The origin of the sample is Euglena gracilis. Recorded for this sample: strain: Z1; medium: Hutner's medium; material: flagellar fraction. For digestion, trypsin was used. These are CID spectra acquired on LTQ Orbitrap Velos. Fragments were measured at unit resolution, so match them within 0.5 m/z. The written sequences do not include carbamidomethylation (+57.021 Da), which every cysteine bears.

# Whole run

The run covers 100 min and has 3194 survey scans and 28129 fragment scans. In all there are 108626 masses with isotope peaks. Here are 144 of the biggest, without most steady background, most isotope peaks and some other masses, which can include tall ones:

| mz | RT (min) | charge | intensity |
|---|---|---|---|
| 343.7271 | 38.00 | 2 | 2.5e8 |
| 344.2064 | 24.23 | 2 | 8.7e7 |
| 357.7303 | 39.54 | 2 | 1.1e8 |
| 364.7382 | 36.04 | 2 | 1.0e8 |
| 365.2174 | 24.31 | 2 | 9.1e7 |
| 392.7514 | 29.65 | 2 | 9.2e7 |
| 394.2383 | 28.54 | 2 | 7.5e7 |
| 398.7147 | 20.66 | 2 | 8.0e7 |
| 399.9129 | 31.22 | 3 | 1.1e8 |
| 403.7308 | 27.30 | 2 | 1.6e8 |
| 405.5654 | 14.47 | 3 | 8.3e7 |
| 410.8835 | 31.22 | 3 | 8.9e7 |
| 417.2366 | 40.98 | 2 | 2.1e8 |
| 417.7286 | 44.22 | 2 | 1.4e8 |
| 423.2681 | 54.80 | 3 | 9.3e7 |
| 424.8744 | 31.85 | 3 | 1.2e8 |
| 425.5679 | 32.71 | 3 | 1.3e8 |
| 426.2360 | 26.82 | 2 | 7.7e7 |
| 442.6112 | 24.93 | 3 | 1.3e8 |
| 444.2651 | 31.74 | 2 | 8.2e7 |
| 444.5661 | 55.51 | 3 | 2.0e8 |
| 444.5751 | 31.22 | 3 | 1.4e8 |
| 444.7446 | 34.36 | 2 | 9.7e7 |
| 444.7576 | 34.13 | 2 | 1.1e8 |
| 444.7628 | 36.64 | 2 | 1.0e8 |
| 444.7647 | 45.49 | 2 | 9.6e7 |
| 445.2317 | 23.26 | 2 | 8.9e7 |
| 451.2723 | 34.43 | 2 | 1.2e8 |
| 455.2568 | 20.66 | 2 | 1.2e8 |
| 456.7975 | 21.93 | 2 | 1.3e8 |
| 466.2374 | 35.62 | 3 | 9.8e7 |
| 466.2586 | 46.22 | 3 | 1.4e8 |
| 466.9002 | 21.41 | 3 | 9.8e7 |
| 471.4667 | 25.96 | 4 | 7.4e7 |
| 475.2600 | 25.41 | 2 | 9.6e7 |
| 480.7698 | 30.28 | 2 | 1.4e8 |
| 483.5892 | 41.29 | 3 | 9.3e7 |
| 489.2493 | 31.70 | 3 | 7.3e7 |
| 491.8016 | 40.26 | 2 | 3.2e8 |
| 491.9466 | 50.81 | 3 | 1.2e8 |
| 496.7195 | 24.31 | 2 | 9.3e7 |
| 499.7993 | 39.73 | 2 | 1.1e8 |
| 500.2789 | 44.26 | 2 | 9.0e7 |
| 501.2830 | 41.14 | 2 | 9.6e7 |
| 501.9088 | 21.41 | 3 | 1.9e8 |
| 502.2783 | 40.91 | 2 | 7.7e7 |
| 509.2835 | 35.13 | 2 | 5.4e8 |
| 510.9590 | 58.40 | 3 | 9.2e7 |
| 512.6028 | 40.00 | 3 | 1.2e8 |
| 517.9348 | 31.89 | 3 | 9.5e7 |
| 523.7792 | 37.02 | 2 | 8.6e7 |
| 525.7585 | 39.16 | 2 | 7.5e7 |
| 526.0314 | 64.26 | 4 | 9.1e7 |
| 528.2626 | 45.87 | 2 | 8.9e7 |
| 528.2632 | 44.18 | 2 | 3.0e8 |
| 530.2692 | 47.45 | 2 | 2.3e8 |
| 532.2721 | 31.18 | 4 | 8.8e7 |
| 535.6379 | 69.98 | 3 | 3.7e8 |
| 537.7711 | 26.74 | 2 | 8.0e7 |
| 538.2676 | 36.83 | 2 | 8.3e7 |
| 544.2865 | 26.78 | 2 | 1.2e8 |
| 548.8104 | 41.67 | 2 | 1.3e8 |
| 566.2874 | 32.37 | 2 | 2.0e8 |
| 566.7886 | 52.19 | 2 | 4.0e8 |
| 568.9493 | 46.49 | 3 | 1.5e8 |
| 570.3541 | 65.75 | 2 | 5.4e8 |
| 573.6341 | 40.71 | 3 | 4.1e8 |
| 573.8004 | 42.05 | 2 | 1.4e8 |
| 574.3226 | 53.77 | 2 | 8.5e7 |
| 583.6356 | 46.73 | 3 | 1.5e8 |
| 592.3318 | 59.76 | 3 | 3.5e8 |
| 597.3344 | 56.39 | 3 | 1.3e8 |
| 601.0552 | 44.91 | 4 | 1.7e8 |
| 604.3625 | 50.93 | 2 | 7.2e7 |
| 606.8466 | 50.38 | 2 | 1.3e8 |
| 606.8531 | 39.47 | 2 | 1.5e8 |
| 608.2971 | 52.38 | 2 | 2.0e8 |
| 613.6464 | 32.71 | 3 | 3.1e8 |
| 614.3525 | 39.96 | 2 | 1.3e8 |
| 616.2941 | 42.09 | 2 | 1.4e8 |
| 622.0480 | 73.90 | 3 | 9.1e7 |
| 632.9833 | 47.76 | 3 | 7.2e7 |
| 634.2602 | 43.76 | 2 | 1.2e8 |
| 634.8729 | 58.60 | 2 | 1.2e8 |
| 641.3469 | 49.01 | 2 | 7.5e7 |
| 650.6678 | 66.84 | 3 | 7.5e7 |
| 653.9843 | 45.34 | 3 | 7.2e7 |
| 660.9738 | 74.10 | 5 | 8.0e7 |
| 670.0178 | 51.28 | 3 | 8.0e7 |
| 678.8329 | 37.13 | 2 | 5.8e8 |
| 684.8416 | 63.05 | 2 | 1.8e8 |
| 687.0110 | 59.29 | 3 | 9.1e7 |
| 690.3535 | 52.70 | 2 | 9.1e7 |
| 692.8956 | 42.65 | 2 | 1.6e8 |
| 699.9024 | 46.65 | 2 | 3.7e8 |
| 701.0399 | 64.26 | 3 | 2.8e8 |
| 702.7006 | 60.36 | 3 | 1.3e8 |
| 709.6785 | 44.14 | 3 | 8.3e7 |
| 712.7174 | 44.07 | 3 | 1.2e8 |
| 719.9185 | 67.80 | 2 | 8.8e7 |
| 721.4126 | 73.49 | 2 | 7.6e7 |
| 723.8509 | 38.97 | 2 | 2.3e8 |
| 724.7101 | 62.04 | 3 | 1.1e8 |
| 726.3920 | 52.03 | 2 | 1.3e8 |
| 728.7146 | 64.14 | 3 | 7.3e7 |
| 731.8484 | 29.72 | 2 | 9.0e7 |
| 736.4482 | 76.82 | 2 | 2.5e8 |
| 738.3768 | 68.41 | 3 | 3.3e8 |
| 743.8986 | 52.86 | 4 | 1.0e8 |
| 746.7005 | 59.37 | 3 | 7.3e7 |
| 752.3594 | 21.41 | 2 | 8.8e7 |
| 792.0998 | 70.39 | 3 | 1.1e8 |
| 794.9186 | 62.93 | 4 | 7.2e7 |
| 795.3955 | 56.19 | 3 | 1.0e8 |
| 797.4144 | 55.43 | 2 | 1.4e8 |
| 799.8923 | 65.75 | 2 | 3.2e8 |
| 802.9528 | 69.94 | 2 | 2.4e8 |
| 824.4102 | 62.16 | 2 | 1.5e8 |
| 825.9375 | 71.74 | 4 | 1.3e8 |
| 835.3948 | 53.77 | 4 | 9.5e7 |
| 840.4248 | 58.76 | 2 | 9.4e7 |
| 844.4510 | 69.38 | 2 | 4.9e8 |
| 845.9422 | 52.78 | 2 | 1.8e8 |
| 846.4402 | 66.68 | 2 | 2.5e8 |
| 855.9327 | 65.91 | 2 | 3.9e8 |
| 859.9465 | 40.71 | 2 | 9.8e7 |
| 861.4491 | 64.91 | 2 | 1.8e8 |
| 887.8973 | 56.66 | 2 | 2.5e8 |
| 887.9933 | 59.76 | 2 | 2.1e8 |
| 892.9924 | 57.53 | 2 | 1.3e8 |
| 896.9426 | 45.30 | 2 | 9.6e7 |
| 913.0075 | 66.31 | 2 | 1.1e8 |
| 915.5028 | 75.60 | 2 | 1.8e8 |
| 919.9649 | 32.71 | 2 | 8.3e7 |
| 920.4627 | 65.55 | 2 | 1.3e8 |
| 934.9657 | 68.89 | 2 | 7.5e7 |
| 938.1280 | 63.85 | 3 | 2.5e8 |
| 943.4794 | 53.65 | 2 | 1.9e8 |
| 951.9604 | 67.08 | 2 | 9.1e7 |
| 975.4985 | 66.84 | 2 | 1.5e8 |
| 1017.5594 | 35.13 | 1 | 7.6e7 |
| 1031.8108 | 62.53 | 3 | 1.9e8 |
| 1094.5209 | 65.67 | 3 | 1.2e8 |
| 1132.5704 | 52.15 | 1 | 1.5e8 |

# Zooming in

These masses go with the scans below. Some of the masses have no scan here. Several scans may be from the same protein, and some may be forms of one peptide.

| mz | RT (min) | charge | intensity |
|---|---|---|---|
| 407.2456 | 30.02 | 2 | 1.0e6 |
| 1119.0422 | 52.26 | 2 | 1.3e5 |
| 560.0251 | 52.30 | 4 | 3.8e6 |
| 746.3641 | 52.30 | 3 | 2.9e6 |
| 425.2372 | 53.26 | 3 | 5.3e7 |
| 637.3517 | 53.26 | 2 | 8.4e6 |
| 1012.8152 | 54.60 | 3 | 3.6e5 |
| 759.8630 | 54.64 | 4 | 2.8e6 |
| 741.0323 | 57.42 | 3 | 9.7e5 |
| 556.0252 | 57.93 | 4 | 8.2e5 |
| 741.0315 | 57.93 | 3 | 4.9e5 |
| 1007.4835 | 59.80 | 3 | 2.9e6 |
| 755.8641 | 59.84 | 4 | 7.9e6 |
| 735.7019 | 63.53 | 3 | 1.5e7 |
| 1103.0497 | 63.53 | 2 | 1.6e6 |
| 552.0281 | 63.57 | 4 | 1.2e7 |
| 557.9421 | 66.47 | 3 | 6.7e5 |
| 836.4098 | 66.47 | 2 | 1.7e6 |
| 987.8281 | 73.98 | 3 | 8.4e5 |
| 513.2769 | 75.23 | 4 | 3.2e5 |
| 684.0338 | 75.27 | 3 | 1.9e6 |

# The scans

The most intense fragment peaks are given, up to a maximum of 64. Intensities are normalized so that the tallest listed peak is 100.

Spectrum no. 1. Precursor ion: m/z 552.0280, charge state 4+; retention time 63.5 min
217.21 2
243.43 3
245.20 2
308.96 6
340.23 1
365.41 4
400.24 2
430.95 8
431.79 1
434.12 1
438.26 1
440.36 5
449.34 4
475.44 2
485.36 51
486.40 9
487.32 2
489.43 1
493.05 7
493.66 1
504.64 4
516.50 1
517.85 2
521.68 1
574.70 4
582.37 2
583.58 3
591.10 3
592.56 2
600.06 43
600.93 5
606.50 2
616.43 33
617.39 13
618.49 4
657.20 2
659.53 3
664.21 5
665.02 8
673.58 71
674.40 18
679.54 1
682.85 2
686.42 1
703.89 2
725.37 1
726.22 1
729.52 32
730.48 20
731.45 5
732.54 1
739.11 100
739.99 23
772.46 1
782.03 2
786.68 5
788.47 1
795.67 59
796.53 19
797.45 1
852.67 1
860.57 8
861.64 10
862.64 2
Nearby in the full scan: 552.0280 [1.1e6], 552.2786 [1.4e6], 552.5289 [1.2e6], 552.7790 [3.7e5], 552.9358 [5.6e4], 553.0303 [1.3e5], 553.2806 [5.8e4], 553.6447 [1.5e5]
Top candidate: HADNKIDFQEFMIMPIGAK
Assignment confidence: probable
Explained peaks: y5++ at 243.43; y6++ at 308.96; y7++ at 365.41; y8++ at 430.95; y5 at 485.36; y5 13C at 486.40; y9++ at 504.64; b10++ at 600.06; y6 at 616.43; y6 13C at 617.39; b11++ at 673.58; y7 at 729.52; y7 13C at 730.48; b12++ at 739.11; b13++ at 795.67; y8 at 860.57

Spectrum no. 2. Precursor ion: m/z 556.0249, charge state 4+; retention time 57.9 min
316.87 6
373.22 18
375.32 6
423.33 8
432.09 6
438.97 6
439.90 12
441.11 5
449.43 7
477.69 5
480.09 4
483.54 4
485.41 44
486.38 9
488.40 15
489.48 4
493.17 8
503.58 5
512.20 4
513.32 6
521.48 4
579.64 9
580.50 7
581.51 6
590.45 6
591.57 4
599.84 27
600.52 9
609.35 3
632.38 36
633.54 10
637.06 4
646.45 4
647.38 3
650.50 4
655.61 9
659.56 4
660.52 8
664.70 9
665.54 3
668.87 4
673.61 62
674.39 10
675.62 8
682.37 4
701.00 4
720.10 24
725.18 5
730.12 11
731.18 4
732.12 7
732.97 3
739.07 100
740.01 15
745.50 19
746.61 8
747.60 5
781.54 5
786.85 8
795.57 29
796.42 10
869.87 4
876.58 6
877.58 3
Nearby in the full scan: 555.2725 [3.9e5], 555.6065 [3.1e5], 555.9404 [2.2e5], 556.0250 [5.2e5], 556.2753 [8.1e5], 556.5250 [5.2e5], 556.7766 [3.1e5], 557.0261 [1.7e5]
Relative to scan 1, the neutral mass is about 15.99 Da heavier. The peaks in common include scan 1's b10++, b11++, b12++, b13++ and y5. Shifted by that mass, divided by the ion's charge: that scan's y6 to 632.38, y7 to 745.50, y7++ to 373.22, y8 to 876.58.
Top candidate: HADNKIDFQEFMIM(ox)PIGAK
Assignment confidence: probable
Explained peaks: y7++ at 373.22; y5 at 485.41; y5 13C at 486.38; b10++ at 599.84; y6 at 632.38; y6 13C at 633.54; b11++ at 673.61; b12-H2O++ at 730.12; b12++ at 739.07; y7 at 745.50; y7 13C at 746.61; b13++ at 795.57; y8 at 876.58; y8 13C at 877.58

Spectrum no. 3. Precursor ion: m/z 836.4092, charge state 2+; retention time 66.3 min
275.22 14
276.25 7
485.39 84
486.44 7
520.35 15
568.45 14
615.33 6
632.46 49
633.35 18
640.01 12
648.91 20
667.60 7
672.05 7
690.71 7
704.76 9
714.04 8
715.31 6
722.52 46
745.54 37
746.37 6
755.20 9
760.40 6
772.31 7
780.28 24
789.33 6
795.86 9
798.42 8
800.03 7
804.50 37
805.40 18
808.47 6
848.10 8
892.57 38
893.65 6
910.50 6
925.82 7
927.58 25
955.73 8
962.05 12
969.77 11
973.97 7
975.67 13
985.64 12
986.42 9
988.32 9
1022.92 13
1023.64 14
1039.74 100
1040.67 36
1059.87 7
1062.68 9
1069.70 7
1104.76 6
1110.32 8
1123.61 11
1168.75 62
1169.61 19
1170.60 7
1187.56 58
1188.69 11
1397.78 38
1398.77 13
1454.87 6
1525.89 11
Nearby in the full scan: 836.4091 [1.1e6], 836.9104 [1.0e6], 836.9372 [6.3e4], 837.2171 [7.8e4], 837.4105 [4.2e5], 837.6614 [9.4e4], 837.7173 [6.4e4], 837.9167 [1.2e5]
Compared with scan 2, this peptide measures about 549.27 Da lighter. Recurring here: that scan's y5, y6 and y7.
Top candidate: IDFQEFM(ox)IM(ox)PIGAK
Assignment confidence: confident
Explained peaks: y3 at 275.22; y5 at 485.39; y9++ at 520.35; y6 at 632.46; y11-H2O++ at 640.01; y11++ at 648.91; y12++ at 722.52; y7 at 745.54; y7 13C at 746.37; b6 or y13++ at 780.28; y8 at 892.57; y8 13C at 893.65; b7-NH3 at 910.50; b7 at 927.58; b8-NH3 at 1023.64; y9 at 1039.74; y10 at 1168.75; b9 at 1187.56; b9 13C at 1188.69; b11 at 1397.78; b11 13C at 1398.77; b12 at 1454.87; b13 at 1525.89

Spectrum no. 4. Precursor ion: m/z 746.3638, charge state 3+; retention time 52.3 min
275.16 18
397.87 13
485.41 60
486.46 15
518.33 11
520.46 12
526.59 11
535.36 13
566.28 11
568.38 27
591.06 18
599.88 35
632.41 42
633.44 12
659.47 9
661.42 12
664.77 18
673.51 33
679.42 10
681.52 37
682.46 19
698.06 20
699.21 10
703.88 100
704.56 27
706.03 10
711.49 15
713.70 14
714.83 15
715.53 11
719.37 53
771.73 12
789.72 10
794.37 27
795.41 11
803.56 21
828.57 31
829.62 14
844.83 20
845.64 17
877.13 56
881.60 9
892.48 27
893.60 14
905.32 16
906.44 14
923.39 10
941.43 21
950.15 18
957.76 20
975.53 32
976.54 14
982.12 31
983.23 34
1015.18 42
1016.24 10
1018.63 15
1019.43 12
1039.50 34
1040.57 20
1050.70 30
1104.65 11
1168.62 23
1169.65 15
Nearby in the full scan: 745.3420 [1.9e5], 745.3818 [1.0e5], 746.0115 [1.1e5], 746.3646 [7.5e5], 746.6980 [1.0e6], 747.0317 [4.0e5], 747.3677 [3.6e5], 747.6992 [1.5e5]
Against scan 2, this peptide measures about 16.00 Da heavier. Recurring here: scan 2's b10++, b11++, y5 and y6. Shifted by that mass, divided by the ion's charge: scan 2's b13++ to 803.56, y8 to 892.48.
Top candidate: HADNKIDFQEFM(ox)IM(ox)PIGAK
Assignment confidence: confident
Explained peaks: y3 at 275.16; b7++ at 397.87; y5 at 485.41; y5 13C at 486.46; y9++ at 520.46; b9++ at 535.36; b5 at 566.28; b10++ at 599.88; y6 at 632.41; y6 13C at 633.44; b11++ at 673.51; b6 at 679.42; b7 at 794.37; b7 13C at 795.41; b13++ at 803.56; b14++ at 877.13; y8 at 892.48; y8 13C at 893.60; b8 at 941.43; y16++ at 957.76; b16++ at 982.12; y17++ at 1015.18; y9 at 1039.50; y9 13C at 1040.57; y18++ at 1050.70; y10 at 1168.62; y10 13C at 1169.65

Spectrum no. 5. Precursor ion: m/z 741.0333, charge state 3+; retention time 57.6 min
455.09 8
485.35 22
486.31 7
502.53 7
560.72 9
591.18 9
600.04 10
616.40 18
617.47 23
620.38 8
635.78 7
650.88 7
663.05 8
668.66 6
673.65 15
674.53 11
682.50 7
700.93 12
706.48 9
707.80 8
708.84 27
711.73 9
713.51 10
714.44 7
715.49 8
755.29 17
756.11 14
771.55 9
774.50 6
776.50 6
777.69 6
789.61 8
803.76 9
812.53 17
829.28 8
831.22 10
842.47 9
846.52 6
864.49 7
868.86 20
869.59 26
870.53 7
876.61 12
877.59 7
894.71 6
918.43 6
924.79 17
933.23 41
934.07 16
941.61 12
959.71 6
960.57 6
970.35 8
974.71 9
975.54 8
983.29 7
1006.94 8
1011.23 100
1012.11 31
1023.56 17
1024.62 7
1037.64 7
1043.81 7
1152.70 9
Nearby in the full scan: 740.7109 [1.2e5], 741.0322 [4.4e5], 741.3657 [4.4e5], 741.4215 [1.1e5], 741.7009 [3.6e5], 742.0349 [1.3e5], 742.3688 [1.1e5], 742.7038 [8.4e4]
Same neutral mass as scan 2, at another charge and at about the same time. A modification may sit on another residue here, which would move the fragments between the two sites. The peaks in common include that scan's b10++, b11++, y5 and y8.
Top candidate: HADNKIDFQEFM(ox)IMPIGAK
Assignment confidence: probable
Alternatives: HADNKIDFQEFMIM(ox)PIGAK (unlikely)
The doubt is over which residue is modified.
Explained peaks, taking the likeliest candidate: y5 at 485.35; y5 13C at 486.31; b10++ at 600.04; y6 at 616.40; b11++ at 673.65; b7-H2O at 776.50; b13++ at 803.76; b14++ at 868.86; y8 at 876.61; y8 13C at 877.59; b8 at 941.61; y9 at 1023.56; y9 13C at 1024.62; y10 at 1152.70

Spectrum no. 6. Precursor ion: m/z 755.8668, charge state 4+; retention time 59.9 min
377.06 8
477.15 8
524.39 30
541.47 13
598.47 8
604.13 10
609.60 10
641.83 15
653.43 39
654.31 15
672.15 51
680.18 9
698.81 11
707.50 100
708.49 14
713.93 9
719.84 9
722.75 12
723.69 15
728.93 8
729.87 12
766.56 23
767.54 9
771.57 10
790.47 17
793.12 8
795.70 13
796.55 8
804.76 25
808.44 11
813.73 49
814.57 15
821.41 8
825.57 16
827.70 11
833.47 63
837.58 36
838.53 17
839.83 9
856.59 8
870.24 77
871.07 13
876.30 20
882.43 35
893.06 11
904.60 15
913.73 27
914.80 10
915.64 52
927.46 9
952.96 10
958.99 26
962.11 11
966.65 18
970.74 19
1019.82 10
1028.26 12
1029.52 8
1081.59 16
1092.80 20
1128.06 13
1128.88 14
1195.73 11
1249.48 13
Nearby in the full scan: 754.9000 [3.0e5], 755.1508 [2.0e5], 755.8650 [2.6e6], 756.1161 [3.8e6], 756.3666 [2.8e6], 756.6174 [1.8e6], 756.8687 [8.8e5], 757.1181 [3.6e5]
Top candidate: KAGHVTSVGDEGGFAPDLSNDEALEFVMK
Assignment confidence: confident
Explained peaks: b10++ at 477.15; y4 at 524.39; b11++ or y9++ at 541.47; b13++ or y10++ at 598.47; y5 at 653.43; y5 13C at 654.31; b14++ at 672.15; b15++ at 707.50; b22+++ at 728.93; y6 at 766.56; y6 13C at 767.54; y14++ or b17-H2O++ at 804.76; b17++ at 813.73; b25+++ at 833.47; y7 or b9 at 837.58; b18++ at 870.24; b26+++ at 882.43; b19-H2O++ or y16-H2O++ at 904.60; y16++ or b19++ at 913.73; y8 at 966.65; y18++ or b20++ at 970.74; b21++ at 1028.26; y9 or b11 at 1081.59; y20++ or b22++ at 1092.80; b23++ at 1128.06; y10 or b13 at 1195.73; b25++ at 1249.48

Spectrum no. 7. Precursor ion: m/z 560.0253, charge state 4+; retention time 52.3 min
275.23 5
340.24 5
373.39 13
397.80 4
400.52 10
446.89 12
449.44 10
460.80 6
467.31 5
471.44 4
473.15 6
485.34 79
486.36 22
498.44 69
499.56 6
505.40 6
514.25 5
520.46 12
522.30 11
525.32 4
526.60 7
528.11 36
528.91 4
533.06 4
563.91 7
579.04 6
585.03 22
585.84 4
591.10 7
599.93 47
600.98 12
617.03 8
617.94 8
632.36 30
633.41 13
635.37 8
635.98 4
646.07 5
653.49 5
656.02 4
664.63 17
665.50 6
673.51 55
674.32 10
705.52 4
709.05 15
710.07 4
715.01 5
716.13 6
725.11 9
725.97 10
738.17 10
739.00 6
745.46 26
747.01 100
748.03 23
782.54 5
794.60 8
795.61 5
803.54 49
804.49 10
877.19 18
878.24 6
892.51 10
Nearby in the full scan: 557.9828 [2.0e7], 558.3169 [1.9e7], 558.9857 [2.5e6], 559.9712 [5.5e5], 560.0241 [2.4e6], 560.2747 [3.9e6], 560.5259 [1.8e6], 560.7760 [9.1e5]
Same neutral mass as scan 4, in a different charge state and at about the same time. Recurring here: scan 4's b11++, b13++, b14++, y3, y5, y6, y8 and y9++.
Top candidate: HADNKIDFQEFM(ox)IM(ox)PIGAK
Assignment confidence: confident
Explained peaks: y3 at 275.23; y7++ at 373.39; b10+++ at 400.52; y8++ at 446.89; b11+++ at 449.44; y5-H2O at 467.31; y5 at 485.34; y5 13C at 486.36; b12+++ at 498.44; y9++ at 520.46; y10++ at 585.03; b10++ at 599.93; y6 at 632.36; y6 13C at 633.41; b11++ at 673.51; y7 at 745.46; b12++ at 747.01; b7 or b13-H2O++ at 794.60; b13++ at 803.54; b14++ at 877.19; y8 at 892.51

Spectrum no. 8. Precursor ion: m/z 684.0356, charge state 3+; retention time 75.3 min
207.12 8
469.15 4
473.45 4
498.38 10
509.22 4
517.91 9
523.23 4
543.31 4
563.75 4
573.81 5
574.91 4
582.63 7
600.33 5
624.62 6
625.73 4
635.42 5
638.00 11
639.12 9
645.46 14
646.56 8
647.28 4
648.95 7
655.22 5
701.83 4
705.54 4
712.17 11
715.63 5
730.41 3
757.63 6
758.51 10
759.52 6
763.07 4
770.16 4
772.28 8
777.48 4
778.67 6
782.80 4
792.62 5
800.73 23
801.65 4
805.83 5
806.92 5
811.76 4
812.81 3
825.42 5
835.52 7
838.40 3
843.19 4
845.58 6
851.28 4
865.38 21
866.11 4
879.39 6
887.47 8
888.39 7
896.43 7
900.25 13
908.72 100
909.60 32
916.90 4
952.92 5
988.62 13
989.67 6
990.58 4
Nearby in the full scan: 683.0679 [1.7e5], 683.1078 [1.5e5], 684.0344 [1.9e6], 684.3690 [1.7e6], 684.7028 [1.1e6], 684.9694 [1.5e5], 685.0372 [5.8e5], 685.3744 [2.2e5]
Top candidate: SFSEGLRWVTEIFHTLK
Assignment confidence: confident
Explained peaks: a2 at 207.12; y4 at 498.38; y5 at 645.46; y11++ at 715.63; y6 at 758.51; y12++ at 772.28; b7 at 777.48; y13++ at 800.73; b14++ at 845.58; y14++ at 865.38; y7 at 887.47; y15++ at 908.72; y8 at 988.62; y8 13C at 989.67

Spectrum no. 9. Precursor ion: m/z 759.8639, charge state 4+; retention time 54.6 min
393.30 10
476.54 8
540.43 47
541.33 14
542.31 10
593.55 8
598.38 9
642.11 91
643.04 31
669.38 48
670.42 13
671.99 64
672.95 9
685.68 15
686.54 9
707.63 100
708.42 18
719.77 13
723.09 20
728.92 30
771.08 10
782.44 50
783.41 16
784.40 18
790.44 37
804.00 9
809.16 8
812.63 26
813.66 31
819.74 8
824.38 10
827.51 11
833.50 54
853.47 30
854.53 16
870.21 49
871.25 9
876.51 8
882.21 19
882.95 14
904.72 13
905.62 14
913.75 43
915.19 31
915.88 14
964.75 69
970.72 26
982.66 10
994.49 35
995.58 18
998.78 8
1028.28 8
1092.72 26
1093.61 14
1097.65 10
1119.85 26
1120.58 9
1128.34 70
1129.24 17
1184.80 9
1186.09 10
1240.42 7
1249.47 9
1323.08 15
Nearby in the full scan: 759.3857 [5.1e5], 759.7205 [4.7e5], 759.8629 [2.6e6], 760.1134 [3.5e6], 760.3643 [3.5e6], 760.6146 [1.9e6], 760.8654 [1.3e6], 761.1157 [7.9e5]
Relative to scan 6, the neutral mass is about 15.99 Da heavier. Recurring here: scan 6's b15++, b17++, b18++, b21++, b22+++, b23++, b25++ and b25+++. Moved by the same mass: that scan's y4 to 540.43, y5 to 669.38, y6 to 782.44, y8 to 982.66.
Top candidate: KAGHVTSVGDEGGFAPDLSNDEALEFVM(ox)K
Assignment confidence: confident
Explained peaks: y3 at 393.30; y4 at 540.43; y4 13C at 541.33; b13++ at 598.38; y5 at 669.38; y5 13C at 670.42; b14++ at 671.99; b15++ at 707.63; b22+++ at 728.92; y6 at 782.44; y6 13C at 783.41; b24+++ at 790.44; y14++ at 812.63; b17++ at 813.66; b25+++ at 833.50; y7 at 853.47; y7 13C at 854.53; b18++ at 870.21; b19-H2O++ at 904.72; b19++ at 913.75; b27+++ at 915.19; b20++ at 970.72; y8 at 982.66; b21++ at 1028.28; b22++ at 1092.72; y9 at 1097.65; b23++ at 1128.34; b24++ at 1184.80; b25++ at 1249.47; b26++ at 1323.08

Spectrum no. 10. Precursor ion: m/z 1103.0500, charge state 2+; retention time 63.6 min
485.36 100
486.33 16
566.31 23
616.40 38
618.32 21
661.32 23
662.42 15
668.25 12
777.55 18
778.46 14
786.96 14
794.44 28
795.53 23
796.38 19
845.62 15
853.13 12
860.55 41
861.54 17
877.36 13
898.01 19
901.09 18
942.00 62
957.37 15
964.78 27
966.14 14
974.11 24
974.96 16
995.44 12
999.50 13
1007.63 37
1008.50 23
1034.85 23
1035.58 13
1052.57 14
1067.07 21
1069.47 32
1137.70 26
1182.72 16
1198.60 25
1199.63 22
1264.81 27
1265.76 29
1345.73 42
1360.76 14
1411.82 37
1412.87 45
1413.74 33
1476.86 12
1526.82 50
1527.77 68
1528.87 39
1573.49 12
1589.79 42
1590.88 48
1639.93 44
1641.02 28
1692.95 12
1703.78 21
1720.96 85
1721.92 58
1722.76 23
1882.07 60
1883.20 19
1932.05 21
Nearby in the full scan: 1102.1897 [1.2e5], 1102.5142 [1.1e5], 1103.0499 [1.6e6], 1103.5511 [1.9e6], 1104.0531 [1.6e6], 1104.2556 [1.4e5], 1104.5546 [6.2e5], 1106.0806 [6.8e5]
The same neutral mass as scan 1, at another charge and at about the same time. Recurring here: that scan's y5, y6 and y8.
Top candidate: HADNKIDFQEFMIMPIGAK
Assignment confidence: confident
Explained peaks: y5 at 485.36; y5 13C at 486.33; b5 at 566.31; y6 at 616.40; b6-H2O at 661.32; b7-NH3 at 777.55; b7 at 794.44; y8 at 860.55; y8 13C at 861.54; b16++ at 966.14; y9 at 1007.63; y9 13C at 1008.50; y18++ at 1034.85; b9-NH3 at 1052.57; b9 at 1069.47; b10 at 1198.60; b10 13C at 1199.63; y11 at 1264.81; b11 at 1345.73; y12 at 1411.82; b12 at 1476.86; y13 at 1526.82; b13 at 1589.79; b13 13C at 1590.88; y14 at 1639.93; y14 13C at 1641.02; b14-NH3 at 1703.78; b14 at 1720.96; b14 13C at 1721.92; y16 at 1882.07; y16 13C at 1883.20

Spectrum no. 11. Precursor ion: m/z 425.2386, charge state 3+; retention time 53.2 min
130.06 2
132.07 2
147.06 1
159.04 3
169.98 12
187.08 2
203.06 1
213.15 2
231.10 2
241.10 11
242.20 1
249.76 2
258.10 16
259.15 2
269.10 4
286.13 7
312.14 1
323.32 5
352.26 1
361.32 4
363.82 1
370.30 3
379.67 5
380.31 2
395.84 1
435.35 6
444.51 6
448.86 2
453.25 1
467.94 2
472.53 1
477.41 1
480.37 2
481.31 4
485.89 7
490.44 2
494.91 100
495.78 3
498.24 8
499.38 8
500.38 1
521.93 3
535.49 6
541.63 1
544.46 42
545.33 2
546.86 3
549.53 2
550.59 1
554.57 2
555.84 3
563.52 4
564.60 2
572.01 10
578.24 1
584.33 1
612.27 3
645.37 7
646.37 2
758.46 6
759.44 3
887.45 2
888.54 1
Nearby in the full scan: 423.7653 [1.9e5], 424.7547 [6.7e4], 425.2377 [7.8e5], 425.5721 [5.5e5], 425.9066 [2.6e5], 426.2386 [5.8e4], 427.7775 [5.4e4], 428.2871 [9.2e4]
Top candidate: WVTEIFHTLK
Assignment confidence: confident
Explained peaks: a2 at 258.10; b2 at 286.13; y5++ at 323.32; y3 at 361.32; y4-H2O at 480.37; y4-NH3 at 481.31; y8++ at 494.91; y9++ at 544.46; y5 at 645.37; y5 13C at 646.37; y6 at 758.46; y6 13C at 759.44

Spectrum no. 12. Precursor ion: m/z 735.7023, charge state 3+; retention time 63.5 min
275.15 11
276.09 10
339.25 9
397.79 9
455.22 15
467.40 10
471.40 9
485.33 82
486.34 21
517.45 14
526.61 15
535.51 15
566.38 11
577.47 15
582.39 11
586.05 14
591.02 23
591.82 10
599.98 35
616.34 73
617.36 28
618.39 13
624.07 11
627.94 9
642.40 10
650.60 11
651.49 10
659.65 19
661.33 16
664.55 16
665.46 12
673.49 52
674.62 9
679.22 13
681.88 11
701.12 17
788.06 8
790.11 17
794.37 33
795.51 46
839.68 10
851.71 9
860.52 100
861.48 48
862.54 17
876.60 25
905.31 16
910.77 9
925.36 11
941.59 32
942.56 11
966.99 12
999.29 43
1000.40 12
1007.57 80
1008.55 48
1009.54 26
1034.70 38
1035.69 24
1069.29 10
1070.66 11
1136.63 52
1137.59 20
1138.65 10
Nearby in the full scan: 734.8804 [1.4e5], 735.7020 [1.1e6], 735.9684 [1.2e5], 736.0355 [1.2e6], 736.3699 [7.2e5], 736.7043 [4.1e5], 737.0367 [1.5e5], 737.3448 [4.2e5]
Same neutral mass as scan 10, at another charge and at about the same time. Shared peaks include that scan's b5, b7, y5, y6, y8, y9 and y18++.
Top candidate: HADNKIDFQEFMIMPIGAK
Assignment confidence: confident
Explained peaks: y3 at 275.15; b7++ at 397.79; b8++ at 471.40; y5 at 485.33; y5 13C at 486.34; b9++ at 535.51; b5 at 566.38; b10++ at 599.98; y6 at 616.34; y6 13C at 617.36; b6-H2O at 661.33; b11++ at 673.49; b7 at 794.37; b13++ at 795.51; y8 at 860.52; y8 13C at 861.48; y16++ at 941.59; y17++ at 999.29; y9 at 1007.57; y9 13C at 1008.55; y18++ at 1034.70; y10 at 1136.63; y10 13C at 1137.59

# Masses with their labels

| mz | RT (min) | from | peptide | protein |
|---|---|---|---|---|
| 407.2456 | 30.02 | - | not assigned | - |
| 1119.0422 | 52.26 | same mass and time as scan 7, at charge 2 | HADNKIDFQEFM(ox)IM(ox)PIGAK | eno29 |
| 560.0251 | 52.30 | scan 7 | HADNKIDFQEFM(ox)IM(ox)PIGAK | eno29 |
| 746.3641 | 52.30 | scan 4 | HADNKIDFQEFM(ox)IM(ox)PIGAK | eno29 |
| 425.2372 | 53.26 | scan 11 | WVTEIFHTLK | eno29 |
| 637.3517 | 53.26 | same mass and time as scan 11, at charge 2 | WVTEIFHTLK | eno29 |
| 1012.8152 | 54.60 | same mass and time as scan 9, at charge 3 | KAGHVTSVGDEGGFAPDLSNDEALEFVM(ox)K | eno29 |
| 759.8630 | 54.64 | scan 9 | KAGHVTSVGDEGGFAPDLSNDEALEFVM(ox)K | eno29 |
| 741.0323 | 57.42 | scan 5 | HADNKIDFQEFM(ox)IMPIGAK (site uncertain) | eno29 |
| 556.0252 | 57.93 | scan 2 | HADNKIDFQEFMIM(ox)PIGAK | eno29 |
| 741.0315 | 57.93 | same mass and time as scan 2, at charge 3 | HADNKIDFQEFMIM(ox)PIGAK | eno29 |
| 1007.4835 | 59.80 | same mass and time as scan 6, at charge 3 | KAGHVTSVGDEGGFAPDLSNDEALEFVMK | eno29 |
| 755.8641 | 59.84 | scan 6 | KAGHVTSVGDEGGFAPDLSNDEALEFVMK | eno29 |
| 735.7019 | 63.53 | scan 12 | HADNKIDFQEFMIMPIGAK | eno29 |
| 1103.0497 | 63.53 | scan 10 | HADNKIDFQEFMIMPIGAK | eno29 |
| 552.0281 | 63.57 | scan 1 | HADNKIDFQEFMIMPIGAK | eno29 |
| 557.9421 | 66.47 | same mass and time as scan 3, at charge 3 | IDFQEFM(ox)IM(ox)PIGAK | eno29 |
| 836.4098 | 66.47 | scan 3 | IDFQEFM(ox)IM(ox)PIGAK | eno29 |
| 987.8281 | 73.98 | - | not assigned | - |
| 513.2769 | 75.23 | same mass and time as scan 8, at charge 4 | SFSEGLRWVTEIFHTLK | eno29 |
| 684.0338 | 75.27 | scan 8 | SFSEGLRWVTEIFHTLK | eno29 |

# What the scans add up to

- Scans 1, 2, 3, 4, 5, 6, 7, 8, 9, 10, 11 and 12: 5 peptides of phosphopyruvate hydratase (eno29, Q9LEK6, Euglena gracilis). These scans cover residues 212-247 and 252-280 of its 485 residues.